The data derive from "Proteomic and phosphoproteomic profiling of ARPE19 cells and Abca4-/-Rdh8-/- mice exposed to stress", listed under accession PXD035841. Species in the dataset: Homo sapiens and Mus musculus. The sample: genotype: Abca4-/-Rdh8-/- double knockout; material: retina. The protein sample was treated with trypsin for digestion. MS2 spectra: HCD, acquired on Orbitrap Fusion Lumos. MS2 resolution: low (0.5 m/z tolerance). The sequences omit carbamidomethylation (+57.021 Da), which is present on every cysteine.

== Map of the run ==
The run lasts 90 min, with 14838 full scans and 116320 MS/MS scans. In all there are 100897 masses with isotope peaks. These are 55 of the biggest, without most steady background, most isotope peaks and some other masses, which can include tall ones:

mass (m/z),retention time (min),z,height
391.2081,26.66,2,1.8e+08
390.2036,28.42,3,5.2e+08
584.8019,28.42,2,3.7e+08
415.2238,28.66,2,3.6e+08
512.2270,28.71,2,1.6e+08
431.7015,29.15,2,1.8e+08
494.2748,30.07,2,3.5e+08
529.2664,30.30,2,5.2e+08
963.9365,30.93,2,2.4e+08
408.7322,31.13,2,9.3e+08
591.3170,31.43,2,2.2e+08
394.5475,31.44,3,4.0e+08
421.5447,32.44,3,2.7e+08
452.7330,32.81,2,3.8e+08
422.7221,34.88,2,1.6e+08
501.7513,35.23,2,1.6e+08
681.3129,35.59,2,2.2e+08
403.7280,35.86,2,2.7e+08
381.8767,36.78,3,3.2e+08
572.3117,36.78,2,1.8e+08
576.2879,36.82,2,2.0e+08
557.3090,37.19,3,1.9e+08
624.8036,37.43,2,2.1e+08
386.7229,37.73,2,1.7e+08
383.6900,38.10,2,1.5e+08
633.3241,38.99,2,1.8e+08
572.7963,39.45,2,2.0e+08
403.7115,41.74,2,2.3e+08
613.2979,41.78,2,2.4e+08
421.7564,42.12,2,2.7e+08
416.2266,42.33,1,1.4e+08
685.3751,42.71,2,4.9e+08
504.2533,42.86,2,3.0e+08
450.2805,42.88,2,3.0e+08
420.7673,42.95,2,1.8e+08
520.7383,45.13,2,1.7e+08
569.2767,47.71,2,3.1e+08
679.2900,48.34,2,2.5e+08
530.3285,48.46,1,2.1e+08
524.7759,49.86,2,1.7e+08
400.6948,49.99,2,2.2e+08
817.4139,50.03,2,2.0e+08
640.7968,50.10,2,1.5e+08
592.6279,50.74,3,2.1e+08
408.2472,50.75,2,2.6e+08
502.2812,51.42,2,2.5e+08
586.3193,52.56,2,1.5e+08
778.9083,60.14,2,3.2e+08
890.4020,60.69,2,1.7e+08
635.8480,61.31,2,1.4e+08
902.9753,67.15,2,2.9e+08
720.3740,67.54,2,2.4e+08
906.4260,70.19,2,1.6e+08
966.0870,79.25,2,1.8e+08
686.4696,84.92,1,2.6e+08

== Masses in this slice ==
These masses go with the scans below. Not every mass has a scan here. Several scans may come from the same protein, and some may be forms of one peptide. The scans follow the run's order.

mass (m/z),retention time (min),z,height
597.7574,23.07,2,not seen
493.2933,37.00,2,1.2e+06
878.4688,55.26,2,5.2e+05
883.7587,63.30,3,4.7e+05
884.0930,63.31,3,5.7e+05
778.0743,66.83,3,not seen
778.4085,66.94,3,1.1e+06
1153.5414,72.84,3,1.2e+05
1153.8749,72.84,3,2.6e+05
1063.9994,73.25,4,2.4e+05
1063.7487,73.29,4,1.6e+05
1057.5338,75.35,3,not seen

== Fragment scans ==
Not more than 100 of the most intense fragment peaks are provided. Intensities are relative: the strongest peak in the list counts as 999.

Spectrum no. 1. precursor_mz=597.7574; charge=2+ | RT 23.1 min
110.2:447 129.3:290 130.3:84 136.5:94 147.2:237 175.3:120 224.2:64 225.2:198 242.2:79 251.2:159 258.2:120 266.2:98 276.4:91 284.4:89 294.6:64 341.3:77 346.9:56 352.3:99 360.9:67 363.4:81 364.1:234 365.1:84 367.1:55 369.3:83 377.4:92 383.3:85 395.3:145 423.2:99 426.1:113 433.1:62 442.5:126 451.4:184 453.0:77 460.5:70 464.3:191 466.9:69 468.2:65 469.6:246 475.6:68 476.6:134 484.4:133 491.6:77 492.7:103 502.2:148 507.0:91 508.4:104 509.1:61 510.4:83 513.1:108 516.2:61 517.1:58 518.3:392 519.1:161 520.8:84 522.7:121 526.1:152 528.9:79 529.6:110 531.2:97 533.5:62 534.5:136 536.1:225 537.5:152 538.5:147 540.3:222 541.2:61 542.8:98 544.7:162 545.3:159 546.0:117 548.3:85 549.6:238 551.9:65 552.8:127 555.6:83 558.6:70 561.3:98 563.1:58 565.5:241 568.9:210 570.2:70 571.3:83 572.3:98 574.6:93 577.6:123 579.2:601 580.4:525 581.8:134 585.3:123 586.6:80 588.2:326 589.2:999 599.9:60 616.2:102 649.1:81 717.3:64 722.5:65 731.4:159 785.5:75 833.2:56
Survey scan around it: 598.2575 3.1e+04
Ranking:
1. HSNNYDTSEK (0.99)
Source protein: Inositol polyphosphate 5-phosphatase K (Inpp5k, Q8C5L6)
Labelled peaks: 589.2 [precursor-H2O^2], 579.2 [y5], 147.2 [y1], 225.2 [b2], 464.3 [y4], 731.4 [b6], 616.2 [b5], 561.3 [y5-H2O], 276.4 [y2], 363.4 [y3]

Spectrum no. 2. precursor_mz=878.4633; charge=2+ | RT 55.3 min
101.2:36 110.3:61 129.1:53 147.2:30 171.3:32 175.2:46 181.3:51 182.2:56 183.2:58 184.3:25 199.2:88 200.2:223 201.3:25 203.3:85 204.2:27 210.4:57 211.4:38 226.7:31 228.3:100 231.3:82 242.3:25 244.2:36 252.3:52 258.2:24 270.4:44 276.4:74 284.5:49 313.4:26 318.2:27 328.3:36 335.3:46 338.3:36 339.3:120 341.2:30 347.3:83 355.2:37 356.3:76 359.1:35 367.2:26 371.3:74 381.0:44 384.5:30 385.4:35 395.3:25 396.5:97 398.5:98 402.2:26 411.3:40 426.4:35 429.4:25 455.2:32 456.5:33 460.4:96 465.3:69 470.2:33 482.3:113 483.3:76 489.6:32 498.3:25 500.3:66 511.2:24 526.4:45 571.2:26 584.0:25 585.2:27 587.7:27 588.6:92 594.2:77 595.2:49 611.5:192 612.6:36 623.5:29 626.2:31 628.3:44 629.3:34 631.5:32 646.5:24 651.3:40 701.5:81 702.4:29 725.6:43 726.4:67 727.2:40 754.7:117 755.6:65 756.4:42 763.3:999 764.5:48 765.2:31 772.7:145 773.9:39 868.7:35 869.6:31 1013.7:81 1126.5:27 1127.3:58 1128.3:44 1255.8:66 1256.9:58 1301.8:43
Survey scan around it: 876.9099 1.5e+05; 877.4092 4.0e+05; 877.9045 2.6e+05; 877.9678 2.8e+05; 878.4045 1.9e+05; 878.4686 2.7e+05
Ranking:
1. TEPTAQQN[Deamidated]LALQLAEK (0.40)
2. TEPTAQ[Deamidated]QNLALQLAEK (0.20)
3. TEPTAQQNLALQLAEK via the M+1 peak (0.20)
4. TEPTAQQ[Deamidated]NLALQLAEK (0.10)
Source protein: Eukaryotic translation initiation factor 3 subunit C (Eif3c, Q8R1B4) (or a close relative)
Labelled peaks for the leading candidate: 763.3 [y14^2], 611.5 [b6-NH3], 772.7 [y7], 754.7 [y7-H2O or y14-H2O^2], 482.3 [b5-H2O], 460.4 [y4], 588.6 [y5], 203.3 [a2], 347.3 [y3], 231.3 [b2], 701.5 [y6], 276.4 [y2], 500.3 [b5], 628.3 [b6], 773.9 [y7 13C], 328.3 [b3], 612.6 [b6-NH3 13C], 868.7 [y8-NH3], 147.2 [y1], 702.4 [y6 13C], 429.4 [b4]

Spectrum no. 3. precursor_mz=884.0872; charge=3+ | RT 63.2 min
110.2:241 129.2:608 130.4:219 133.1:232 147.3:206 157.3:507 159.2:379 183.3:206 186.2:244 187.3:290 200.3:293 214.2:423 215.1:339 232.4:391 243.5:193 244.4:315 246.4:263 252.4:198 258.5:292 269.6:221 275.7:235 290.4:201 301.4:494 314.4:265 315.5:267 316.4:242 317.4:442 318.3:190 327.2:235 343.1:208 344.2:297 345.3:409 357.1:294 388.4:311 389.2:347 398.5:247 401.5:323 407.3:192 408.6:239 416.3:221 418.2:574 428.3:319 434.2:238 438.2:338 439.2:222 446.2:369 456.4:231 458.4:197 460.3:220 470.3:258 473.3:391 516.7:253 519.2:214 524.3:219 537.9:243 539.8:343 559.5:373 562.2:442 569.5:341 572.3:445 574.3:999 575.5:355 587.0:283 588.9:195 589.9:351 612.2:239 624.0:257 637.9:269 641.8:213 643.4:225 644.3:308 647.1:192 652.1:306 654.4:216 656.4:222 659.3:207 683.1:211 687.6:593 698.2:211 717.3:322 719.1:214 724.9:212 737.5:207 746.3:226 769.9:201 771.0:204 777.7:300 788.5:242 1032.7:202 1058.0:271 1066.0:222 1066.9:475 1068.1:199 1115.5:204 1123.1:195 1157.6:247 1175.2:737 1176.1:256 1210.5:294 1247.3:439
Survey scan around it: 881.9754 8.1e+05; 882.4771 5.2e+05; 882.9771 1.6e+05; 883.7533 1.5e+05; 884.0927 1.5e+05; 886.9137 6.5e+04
Ranking:
1. GVGSSMAQLLTCAAQGNEHYTGVAAR via the M+1 peak (0.70)
2. GVGSSMAQLLTCAAQGN[Deamidated]EHYTGVAAR (0.15)
3. something unlisted (0.15)
Source protein: Talin-2 (Tln2, Q71LX4)
Labelled peaks for the leading candidate: 574.3 [y6], 1175.2 [y22^2], 129.2 [a2], 687.6 [y13^2 or y19^3], 157.3 [b2 or y1-H2O], 301.4 [b4], 317.4 [y3], 1247.3 [y24^2], 214.2 [b3], 473.3 [y5], 559.5 [y10^2], 569.5 [y16^3], 388.4 [b5], 652.1 [y12^2], 246.4 [y2], 1157.6 [y11-NH3], 186.2 [a3], 110.2 [imm(H)], 1066.0 [y20^2], 416.3 [y4], 519.2 [b6], 737.5 [y7]

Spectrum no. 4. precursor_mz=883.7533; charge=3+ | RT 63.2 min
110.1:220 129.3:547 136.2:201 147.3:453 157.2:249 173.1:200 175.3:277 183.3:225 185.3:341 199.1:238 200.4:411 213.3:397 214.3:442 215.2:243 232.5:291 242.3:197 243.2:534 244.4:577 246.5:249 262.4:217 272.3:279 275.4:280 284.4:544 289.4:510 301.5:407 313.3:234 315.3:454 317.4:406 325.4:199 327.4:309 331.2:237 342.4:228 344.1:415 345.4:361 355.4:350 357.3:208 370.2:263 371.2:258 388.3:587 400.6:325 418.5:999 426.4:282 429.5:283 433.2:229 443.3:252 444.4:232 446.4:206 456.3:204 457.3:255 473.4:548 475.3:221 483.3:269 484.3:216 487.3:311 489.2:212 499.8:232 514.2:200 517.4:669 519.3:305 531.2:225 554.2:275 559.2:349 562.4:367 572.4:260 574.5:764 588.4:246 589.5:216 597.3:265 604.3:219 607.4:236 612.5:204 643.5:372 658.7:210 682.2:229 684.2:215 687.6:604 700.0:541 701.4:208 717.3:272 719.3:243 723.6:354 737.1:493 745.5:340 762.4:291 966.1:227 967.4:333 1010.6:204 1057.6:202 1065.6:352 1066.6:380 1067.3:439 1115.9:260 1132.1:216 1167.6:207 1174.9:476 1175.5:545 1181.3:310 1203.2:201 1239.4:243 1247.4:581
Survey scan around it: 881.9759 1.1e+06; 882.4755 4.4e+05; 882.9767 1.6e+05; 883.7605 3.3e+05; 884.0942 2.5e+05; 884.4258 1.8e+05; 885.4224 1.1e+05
Ranking:
1. GVGSSMAQLLTCAAQGNEHYTGVAAR (0.99)
Source protein: Talin-2 (Tln2, Q71LX4)
Labelled peaks: 574.5 [y6], 687.6 [y13^2], 388.3 [b5], 1247.4 [y24^2], 473.4 [y5], 129.3 [a2], 1175.5 [y22^2], 1174.9 [y11], 214.3 [b3], 317.4 [y3], 519.3 [b6], 175.3 [y1], 572.4 [b7-H2O], 157.2 [b2], 607.4 [y17^3], 110.1 [imm(H)], 701.4 [b8-NH3], 136.2 [imm(Y)]

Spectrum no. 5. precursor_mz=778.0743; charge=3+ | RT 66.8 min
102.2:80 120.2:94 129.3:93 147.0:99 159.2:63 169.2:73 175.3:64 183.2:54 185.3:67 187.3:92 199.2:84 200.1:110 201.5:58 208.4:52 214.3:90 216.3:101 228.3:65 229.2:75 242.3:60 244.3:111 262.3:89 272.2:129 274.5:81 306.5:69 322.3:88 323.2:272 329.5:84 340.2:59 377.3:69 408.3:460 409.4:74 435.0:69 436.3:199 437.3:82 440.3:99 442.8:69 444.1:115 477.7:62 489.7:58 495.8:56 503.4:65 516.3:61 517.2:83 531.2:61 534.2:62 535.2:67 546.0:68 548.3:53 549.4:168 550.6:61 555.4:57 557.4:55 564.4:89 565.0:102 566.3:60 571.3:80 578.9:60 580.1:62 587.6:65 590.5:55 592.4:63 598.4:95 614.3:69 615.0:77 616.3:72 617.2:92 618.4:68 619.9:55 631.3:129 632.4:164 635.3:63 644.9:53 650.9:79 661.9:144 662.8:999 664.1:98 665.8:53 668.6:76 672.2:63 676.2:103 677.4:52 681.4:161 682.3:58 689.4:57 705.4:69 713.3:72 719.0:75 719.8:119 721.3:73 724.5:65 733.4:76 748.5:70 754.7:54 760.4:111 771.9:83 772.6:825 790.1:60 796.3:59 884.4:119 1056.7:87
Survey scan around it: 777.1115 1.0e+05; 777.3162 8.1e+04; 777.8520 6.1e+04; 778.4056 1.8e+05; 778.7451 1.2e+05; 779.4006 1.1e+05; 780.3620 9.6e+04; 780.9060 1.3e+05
Ranking:
1. QPNIISQLDPVNEHMLNTIR (0.99)
Source protein: ATP-dependent RNA helicase A (Dhx9, O70133)
Labelled peaks: 662.8 [y11^2], 323.2 [b3-NH3], 884.4 [y7 or y15^2], 719.8 [y12^2], 598.4 [y5-H2O], 564.4 [y9^2], 616.3 [y5], 503.4 [y4], 175.3 [y1], 340.2 [b3], 548.3 [b5-H2O]

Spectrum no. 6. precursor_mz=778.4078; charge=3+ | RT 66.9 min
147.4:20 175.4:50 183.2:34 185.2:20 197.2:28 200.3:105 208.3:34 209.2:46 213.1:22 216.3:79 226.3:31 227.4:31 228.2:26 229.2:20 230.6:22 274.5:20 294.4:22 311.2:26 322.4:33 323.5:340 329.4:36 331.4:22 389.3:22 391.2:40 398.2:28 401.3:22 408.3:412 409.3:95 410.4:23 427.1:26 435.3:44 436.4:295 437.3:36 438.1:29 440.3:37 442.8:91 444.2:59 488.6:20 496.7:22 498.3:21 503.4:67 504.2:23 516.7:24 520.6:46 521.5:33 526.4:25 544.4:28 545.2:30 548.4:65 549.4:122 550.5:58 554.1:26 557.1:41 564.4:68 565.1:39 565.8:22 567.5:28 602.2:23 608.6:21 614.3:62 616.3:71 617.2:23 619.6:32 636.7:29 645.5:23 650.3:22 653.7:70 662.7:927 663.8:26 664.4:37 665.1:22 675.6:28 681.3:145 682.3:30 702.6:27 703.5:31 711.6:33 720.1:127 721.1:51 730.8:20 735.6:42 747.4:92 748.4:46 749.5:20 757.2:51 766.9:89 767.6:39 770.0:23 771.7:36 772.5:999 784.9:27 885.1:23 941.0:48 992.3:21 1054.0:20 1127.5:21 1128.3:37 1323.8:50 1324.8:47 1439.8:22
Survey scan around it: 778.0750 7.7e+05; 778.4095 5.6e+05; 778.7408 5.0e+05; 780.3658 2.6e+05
Ranking:
1. QPNIISQLDPVNEHMLNTIR via the M+1 peak (0.40)
2. QPNIISQLDPVN[Deamidated]EHMLNTIR (0.35)
3. something unlisted (0.25)
The extra dalton could be deamidation or an isotope peak.
Source protein: ATP-dependent RNA helicase A (Dhx9, O70133), if the peptide is right
Labelled peaks for the leading candidate: 772.5 [precursor-H2O^3], 662.7 [y11^2], 720.1 [y12^2], 549.4 [b5-NH3], 747.4 [y6], 442.8 [y7^2], 616.3 [y5], 503.4 [y4], 550.5 [b5-NH3 13C], 1323.8 [y11], 1324.8 [y11 13C], 209.2 [b2-NH3], 748.4 [y6 13C], 435.3 [b4-H2O], 226.3 [b2], 617.2 [y5 13C], 504.2 [y4 13C], 389.3 [y3], 1127.5 [y9]

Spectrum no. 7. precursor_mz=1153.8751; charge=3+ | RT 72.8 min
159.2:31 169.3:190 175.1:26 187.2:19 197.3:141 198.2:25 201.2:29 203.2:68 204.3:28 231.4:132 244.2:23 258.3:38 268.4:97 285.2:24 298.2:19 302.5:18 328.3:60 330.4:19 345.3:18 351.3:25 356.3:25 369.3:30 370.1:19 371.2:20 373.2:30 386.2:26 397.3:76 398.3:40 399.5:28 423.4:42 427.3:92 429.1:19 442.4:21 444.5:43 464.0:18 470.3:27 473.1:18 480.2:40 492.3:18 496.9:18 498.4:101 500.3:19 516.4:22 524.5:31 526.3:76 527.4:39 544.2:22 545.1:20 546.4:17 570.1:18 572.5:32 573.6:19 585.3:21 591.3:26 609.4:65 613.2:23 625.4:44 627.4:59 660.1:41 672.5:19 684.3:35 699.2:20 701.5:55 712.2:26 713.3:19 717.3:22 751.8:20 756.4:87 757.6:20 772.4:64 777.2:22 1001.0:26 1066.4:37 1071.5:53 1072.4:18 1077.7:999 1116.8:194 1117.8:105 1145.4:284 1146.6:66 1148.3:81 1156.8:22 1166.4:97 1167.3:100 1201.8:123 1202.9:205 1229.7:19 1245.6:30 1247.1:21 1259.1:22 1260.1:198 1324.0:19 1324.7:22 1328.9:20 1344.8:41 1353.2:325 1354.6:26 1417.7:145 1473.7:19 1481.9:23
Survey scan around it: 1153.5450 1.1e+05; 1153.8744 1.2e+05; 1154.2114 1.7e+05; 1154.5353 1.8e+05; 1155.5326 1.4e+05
Ranking:
1. TEPVAEEGEDAVTMLSAPEALTEEEQ[Deamidated]EELRR (0.55)
2. TEPVAEEGEDAVTMLSAPEALTEEEQEELRR via the M+1 peak (0.35)
The extra dalton could be deamidation or an isotope peak.
Source protein: Tumor protein D52 (Tpd52, Q62393)
Labelled peaks for the leading candidate: 1260.1 [y22^2], 231.4 [b2], 498.4 [b5], 1166.4 [y20^2], 427.3 [b4], 756.4 [b7], 1148.3 [precursor-H2O^3], 203.2 [a2], 609.4 [b6-H2O], 328.3 [b3], 627.4 [b6], 444.5 [y3], 175.1 [y1], 1001.0 [y17^2], 1481.9 [y26^2]

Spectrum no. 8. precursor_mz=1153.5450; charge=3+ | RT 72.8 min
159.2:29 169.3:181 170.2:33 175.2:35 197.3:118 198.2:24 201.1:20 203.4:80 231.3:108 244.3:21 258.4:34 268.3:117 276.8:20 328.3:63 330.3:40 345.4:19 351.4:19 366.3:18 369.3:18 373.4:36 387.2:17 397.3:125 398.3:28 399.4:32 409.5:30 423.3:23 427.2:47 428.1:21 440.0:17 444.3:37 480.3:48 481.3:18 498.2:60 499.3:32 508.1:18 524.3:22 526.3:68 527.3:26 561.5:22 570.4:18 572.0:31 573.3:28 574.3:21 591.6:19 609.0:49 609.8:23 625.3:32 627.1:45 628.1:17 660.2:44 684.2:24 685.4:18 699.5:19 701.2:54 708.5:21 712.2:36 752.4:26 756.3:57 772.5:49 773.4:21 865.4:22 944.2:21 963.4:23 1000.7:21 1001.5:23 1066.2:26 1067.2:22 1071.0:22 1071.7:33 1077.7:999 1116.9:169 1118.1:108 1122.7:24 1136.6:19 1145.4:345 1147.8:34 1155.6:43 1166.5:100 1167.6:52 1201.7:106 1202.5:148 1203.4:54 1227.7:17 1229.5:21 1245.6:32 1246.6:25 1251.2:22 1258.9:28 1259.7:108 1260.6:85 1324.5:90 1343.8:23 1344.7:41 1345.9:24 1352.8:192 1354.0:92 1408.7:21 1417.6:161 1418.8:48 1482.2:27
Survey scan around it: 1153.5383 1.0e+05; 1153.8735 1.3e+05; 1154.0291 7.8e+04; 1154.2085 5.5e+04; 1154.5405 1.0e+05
Ranking:
1. TEPVAEEGEDAVTMLSAPEALTEEEQEELRR (0.99)
Source protein: Tumor protein D52 (Tpd52, Q62393)
Labelled peaks: 1116.9 [y19^2], 231.3 [b2], 1201.7 [y21^2], 1166.5 [y20^2], 328.3 [b3], 498.2 [b5], 756.3 [b7], 427.2 [b4], 444.3 [y3], 175.2 [y1], 573.3 [y4], 1066.2 [y18^2], 944.2 [y16^2], 1000.7 [y17^2], 1227.7 [b12]

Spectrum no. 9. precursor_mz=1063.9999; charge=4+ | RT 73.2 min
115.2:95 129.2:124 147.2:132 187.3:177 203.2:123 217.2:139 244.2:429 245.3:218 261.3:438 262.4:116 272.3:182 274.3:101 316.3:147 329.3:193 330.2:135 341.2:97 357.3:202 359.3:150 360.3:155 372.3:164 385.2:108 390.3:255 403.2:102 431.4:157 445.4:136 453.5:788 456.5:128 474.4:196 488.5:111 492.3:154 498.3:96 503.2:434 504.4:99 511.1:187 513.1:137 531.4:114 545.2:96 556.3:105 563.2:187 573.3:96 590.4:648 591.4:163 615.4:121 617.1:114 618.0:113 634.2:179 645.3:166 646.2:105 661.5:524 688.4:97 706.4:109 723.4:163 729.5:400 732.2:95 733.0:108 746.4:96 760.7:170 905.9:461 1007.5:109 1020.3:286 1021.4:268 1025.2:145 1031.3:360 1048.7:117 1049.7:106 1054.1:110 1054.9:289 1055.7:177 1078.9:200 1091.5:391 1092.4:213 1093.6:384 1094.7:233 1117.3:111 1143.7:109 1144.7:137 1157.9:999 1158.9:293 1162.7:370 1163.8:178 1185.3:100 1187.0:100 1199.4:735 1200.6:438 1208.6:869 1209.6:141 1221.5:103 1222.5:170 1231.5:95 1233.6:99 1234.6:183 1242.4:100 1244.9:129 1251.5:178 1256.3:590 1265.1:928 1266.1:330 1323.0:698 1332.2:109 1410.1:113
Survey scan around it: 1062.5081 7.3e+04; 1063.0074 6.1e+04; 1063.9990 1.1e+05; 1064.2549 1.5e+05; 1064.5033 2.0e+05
Ranking:
1. GGELPLRPDFFGPSQEHSAYQ[Deamidated]TIDSSSDAAADPFASLENK (0.45)
2. GGELPLRPDFFGPSQEHSAYQTIDSSSDAAADPFASLENK via the M+1 peak (0.20)
3. GGELPLRPDFFGPSQ[Deamidated]EHSAYQTIDSSSDAAADPFASLENK (0.20)
4. something unlisted (0.15)
Source protein: Type-1 angiotensin II receptor-associated protein (Agtrap, Q9WVK0)
Labelled peaks for the leading candidate: 1157.9 [b21^2], 1265.1 [b23^2], 1208.6 [b22^2], 453.5 [y8^2], 1323.0 [b24^2], 590.4 [y5], 1256.3 [b23-H2O^2], 661.5 [y6], 261.3 [y2], 503.2 [y4], 244.2 [b3], 729.5 [b20^3], 1091.5 [y10], 1093.6 [b20^2], 1162.7 [y11], 1031.3 [b29^3], 390.3 [y3], 1092.4 [y10 13C], 357.3 [b4], 1163.8 [y11 13C], 372.3 [y3-H2O], 723.4 [b7], 591.4 [y5 13C], 1144.7 [y11-H2O], 147.2 [y1], 129.2 [y1-H2O], 615.4 [b11^2], 1410.1 [b26^2], 1233.6 [y12], 504.4 [y4 13C], 115.2 [b2]

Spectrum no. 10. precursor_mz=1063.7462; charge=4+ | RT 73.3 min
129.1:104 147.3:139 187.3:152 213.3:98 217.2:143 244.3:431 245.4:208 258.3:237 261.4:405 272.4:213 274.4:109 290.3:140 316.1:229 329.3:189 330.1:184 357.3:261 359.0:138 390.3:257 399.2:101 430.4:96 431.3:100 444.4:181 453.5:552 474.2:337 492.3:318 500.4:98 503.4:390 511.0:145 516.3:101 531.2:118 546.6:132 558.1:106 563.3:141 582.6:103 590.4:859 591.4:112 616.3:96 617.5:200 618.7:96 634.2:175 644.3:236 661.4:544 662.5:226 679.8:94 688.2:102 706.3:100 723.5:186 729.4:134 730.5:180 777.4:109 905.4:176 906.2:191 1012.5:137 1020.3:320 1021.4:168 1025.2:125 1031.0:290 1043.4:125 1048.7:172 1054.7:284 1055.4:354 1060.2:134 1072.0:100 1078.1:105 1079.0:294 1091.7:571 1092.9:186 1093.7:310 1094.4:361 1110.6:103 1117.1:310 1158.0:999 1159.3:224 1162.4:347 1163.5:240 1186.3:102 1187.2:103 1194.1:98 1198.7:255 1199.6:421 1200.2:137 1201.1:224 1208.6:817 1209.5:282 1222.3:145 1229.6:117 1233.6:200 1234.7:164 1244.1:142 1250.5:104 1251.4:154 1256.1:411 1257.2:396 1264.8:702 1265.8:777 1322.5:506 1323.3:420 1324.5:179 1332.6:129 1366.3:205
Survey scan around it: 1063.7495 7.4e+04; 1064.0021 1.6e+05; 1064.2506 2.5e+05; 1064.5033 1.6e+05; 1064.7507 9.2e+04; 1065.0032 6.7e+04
Ranking:
1. GGELPLRPDFFGPSQEHSAYQTIDSSSDAAADPFASLENK (0.99)
Source protein: Type-1 angiotensin II receptor-associated protein (Agtrap, Q9WVK0)
Labelled peaks: 1158.0 [b21^2], 590.4 [y5], 1208.6 [b22^2], 1264.8 [b23^2], 1091.7 [y10], 453.5 [y8^2], 661.4 [y6], 1322.5 [b24^2], 244.3 [b3], 261.4 [y2], 503.4 [y4], 1162.4 [y11], 1020.3 [y9], 1093.7 [b20^2], 1054.7 [a10 or b30^3], 357.3 [b4], 390.3 [y3], 1163.5 [y11 13C], 662.5 [y6 13C], 1233.6 [y12], 617.5 [y12^2], 723.5 [b7], 905.4 [y8], 1021.4 [y9 13C], 1234.7 [y12 13C], 511.0 [y9^2], 147.3 [y1], 546.6 [y10^2], 1229.6 [b11 or y34^3], 591.4 [y5 13C], 129.1 [y1-H2O]

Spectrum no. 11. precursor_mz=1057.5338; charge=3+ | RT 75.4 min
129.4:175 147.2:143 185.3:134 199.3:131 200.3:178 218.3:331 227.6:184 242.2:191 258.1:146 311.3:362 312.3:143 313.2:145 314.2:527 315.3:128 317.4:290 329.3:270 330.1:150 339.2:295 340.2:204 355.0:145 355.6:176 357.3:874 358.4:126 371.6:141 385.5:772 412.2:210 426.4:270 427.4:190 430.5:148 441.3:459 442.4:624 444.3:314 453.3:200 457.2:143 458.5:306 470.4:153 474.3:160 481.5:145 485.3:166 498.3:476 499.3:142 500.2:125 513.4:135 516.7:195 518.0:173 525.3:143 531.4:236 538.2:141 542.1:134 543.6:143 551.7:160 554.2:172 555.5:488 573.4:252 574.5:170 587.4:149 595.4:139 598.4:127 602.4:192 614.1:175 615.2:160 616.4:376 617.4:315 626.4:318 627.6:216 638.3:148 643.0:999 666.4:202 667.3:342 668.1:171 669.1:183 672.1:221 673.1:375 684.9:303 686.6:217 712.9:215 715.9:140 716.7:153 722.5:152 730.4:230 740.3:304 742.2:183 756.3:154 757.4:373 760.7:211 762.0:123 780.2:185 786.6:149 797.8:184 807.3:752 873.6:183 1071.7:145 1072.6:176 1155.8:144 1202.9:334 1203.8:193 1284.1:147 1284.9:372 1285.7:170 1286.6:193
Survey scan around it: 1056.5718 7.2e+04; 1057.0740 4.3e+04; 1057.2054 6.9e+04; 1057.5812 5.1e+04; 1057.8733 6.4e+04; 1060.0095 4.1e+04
Ranking:
1. ANQAIQMACQN[Deamidated]LVDPGSSPSQVLSAATIVAK (0.45)
2. ANQAIQMACQ[Deamidated]NLVDPGSSPSQVLSAATIVAK (0.20)
3. ANQAIQMACQNLVDPGSSPSQVLSAATIVAK via the M+1 peak (0.20)
4. ANQAIQMACQNLVDPGSSPSQ[Deamidated]VLSAATIVAK (0.05)
Source protein: Talin-2 (Tln2, Q71LX4)
Labelled peaks for the leading candidate: 643.0 [y13^2], 385.5 [b4], 807.3 [y17^2], 314.2 [b3], 498.3 [b5], 757.4 [b7], 1284.9 [y13], 218.3 [y2], 626.4 [b6], 317.4 [y3], 531.4 [y5], 686.6 [y14^2], 760.7 [y8], 602.4 [y6], 873.6 [y9], 200.3 [y2-H2O], 430.5 [y4], 147.2 [y1], 499.3 [b5 13C], 513.4 [y5-H2O]

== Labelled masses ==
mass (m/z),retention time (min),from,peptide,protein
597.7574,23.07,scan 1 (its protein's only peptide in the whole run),HSNNYDTSEK,Inpp5k (rests on one peptide)
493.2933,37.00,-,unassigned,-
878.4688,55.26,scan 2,TEPTAQQN[Deamidated]LALQLAEK (modification uncertain),Eif3c (or a close relative)
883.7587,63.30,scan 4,GVGSSMAQLLTCAAQGNEHYTGVAAR,Tln2
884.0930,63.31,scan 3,GVGSSMAQLLTCAAQGNEHYTGVAAR via the M+1 peak (modification uncertain),Tln2
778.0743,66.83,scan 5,QPNIISQLDPVNEHMLNTIR,Dhx9
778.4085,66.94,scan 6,QPNIISQLDPVNEHMLNTIR via the M+1 peak (only a guess),"Dhx9, if the peptide is right"
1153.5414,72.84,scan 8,TEPVAEEGEDAVTMLSAPEALTEEEQEELRR,Tpd52
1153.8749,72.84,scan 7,TEPVAEEGEDAVTMLSAPEALTEEEQ[Deamidated]EELRR (uncertain),Tpd52
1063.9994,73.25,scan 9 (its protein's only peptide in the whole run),GGELPLRPDFFGPSQEHSAYQ[Deamidated]TIDSSSDAAADPFASLENK (modification uncertain),Agtrap (rests on one peptide)
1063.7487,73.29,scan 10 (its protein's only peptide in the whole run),GGELPLRPDFFGPSQEHSAYQTIDSSSDAAADPFASLENK,Agtrap (rests on one peptide)
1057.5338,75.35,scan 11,ANQAIQMACQN[Deamidated]LVDPGSSPSQVLSAATIVAK (modification uncertain),Tln2

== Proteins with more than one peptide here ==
- Scans 3, 4 and 11: 2 peptides of Talin-2 (Tln2, Q71LX4). These scans cover residues 1100-1125 and 1473-1503 of its 2375 residues.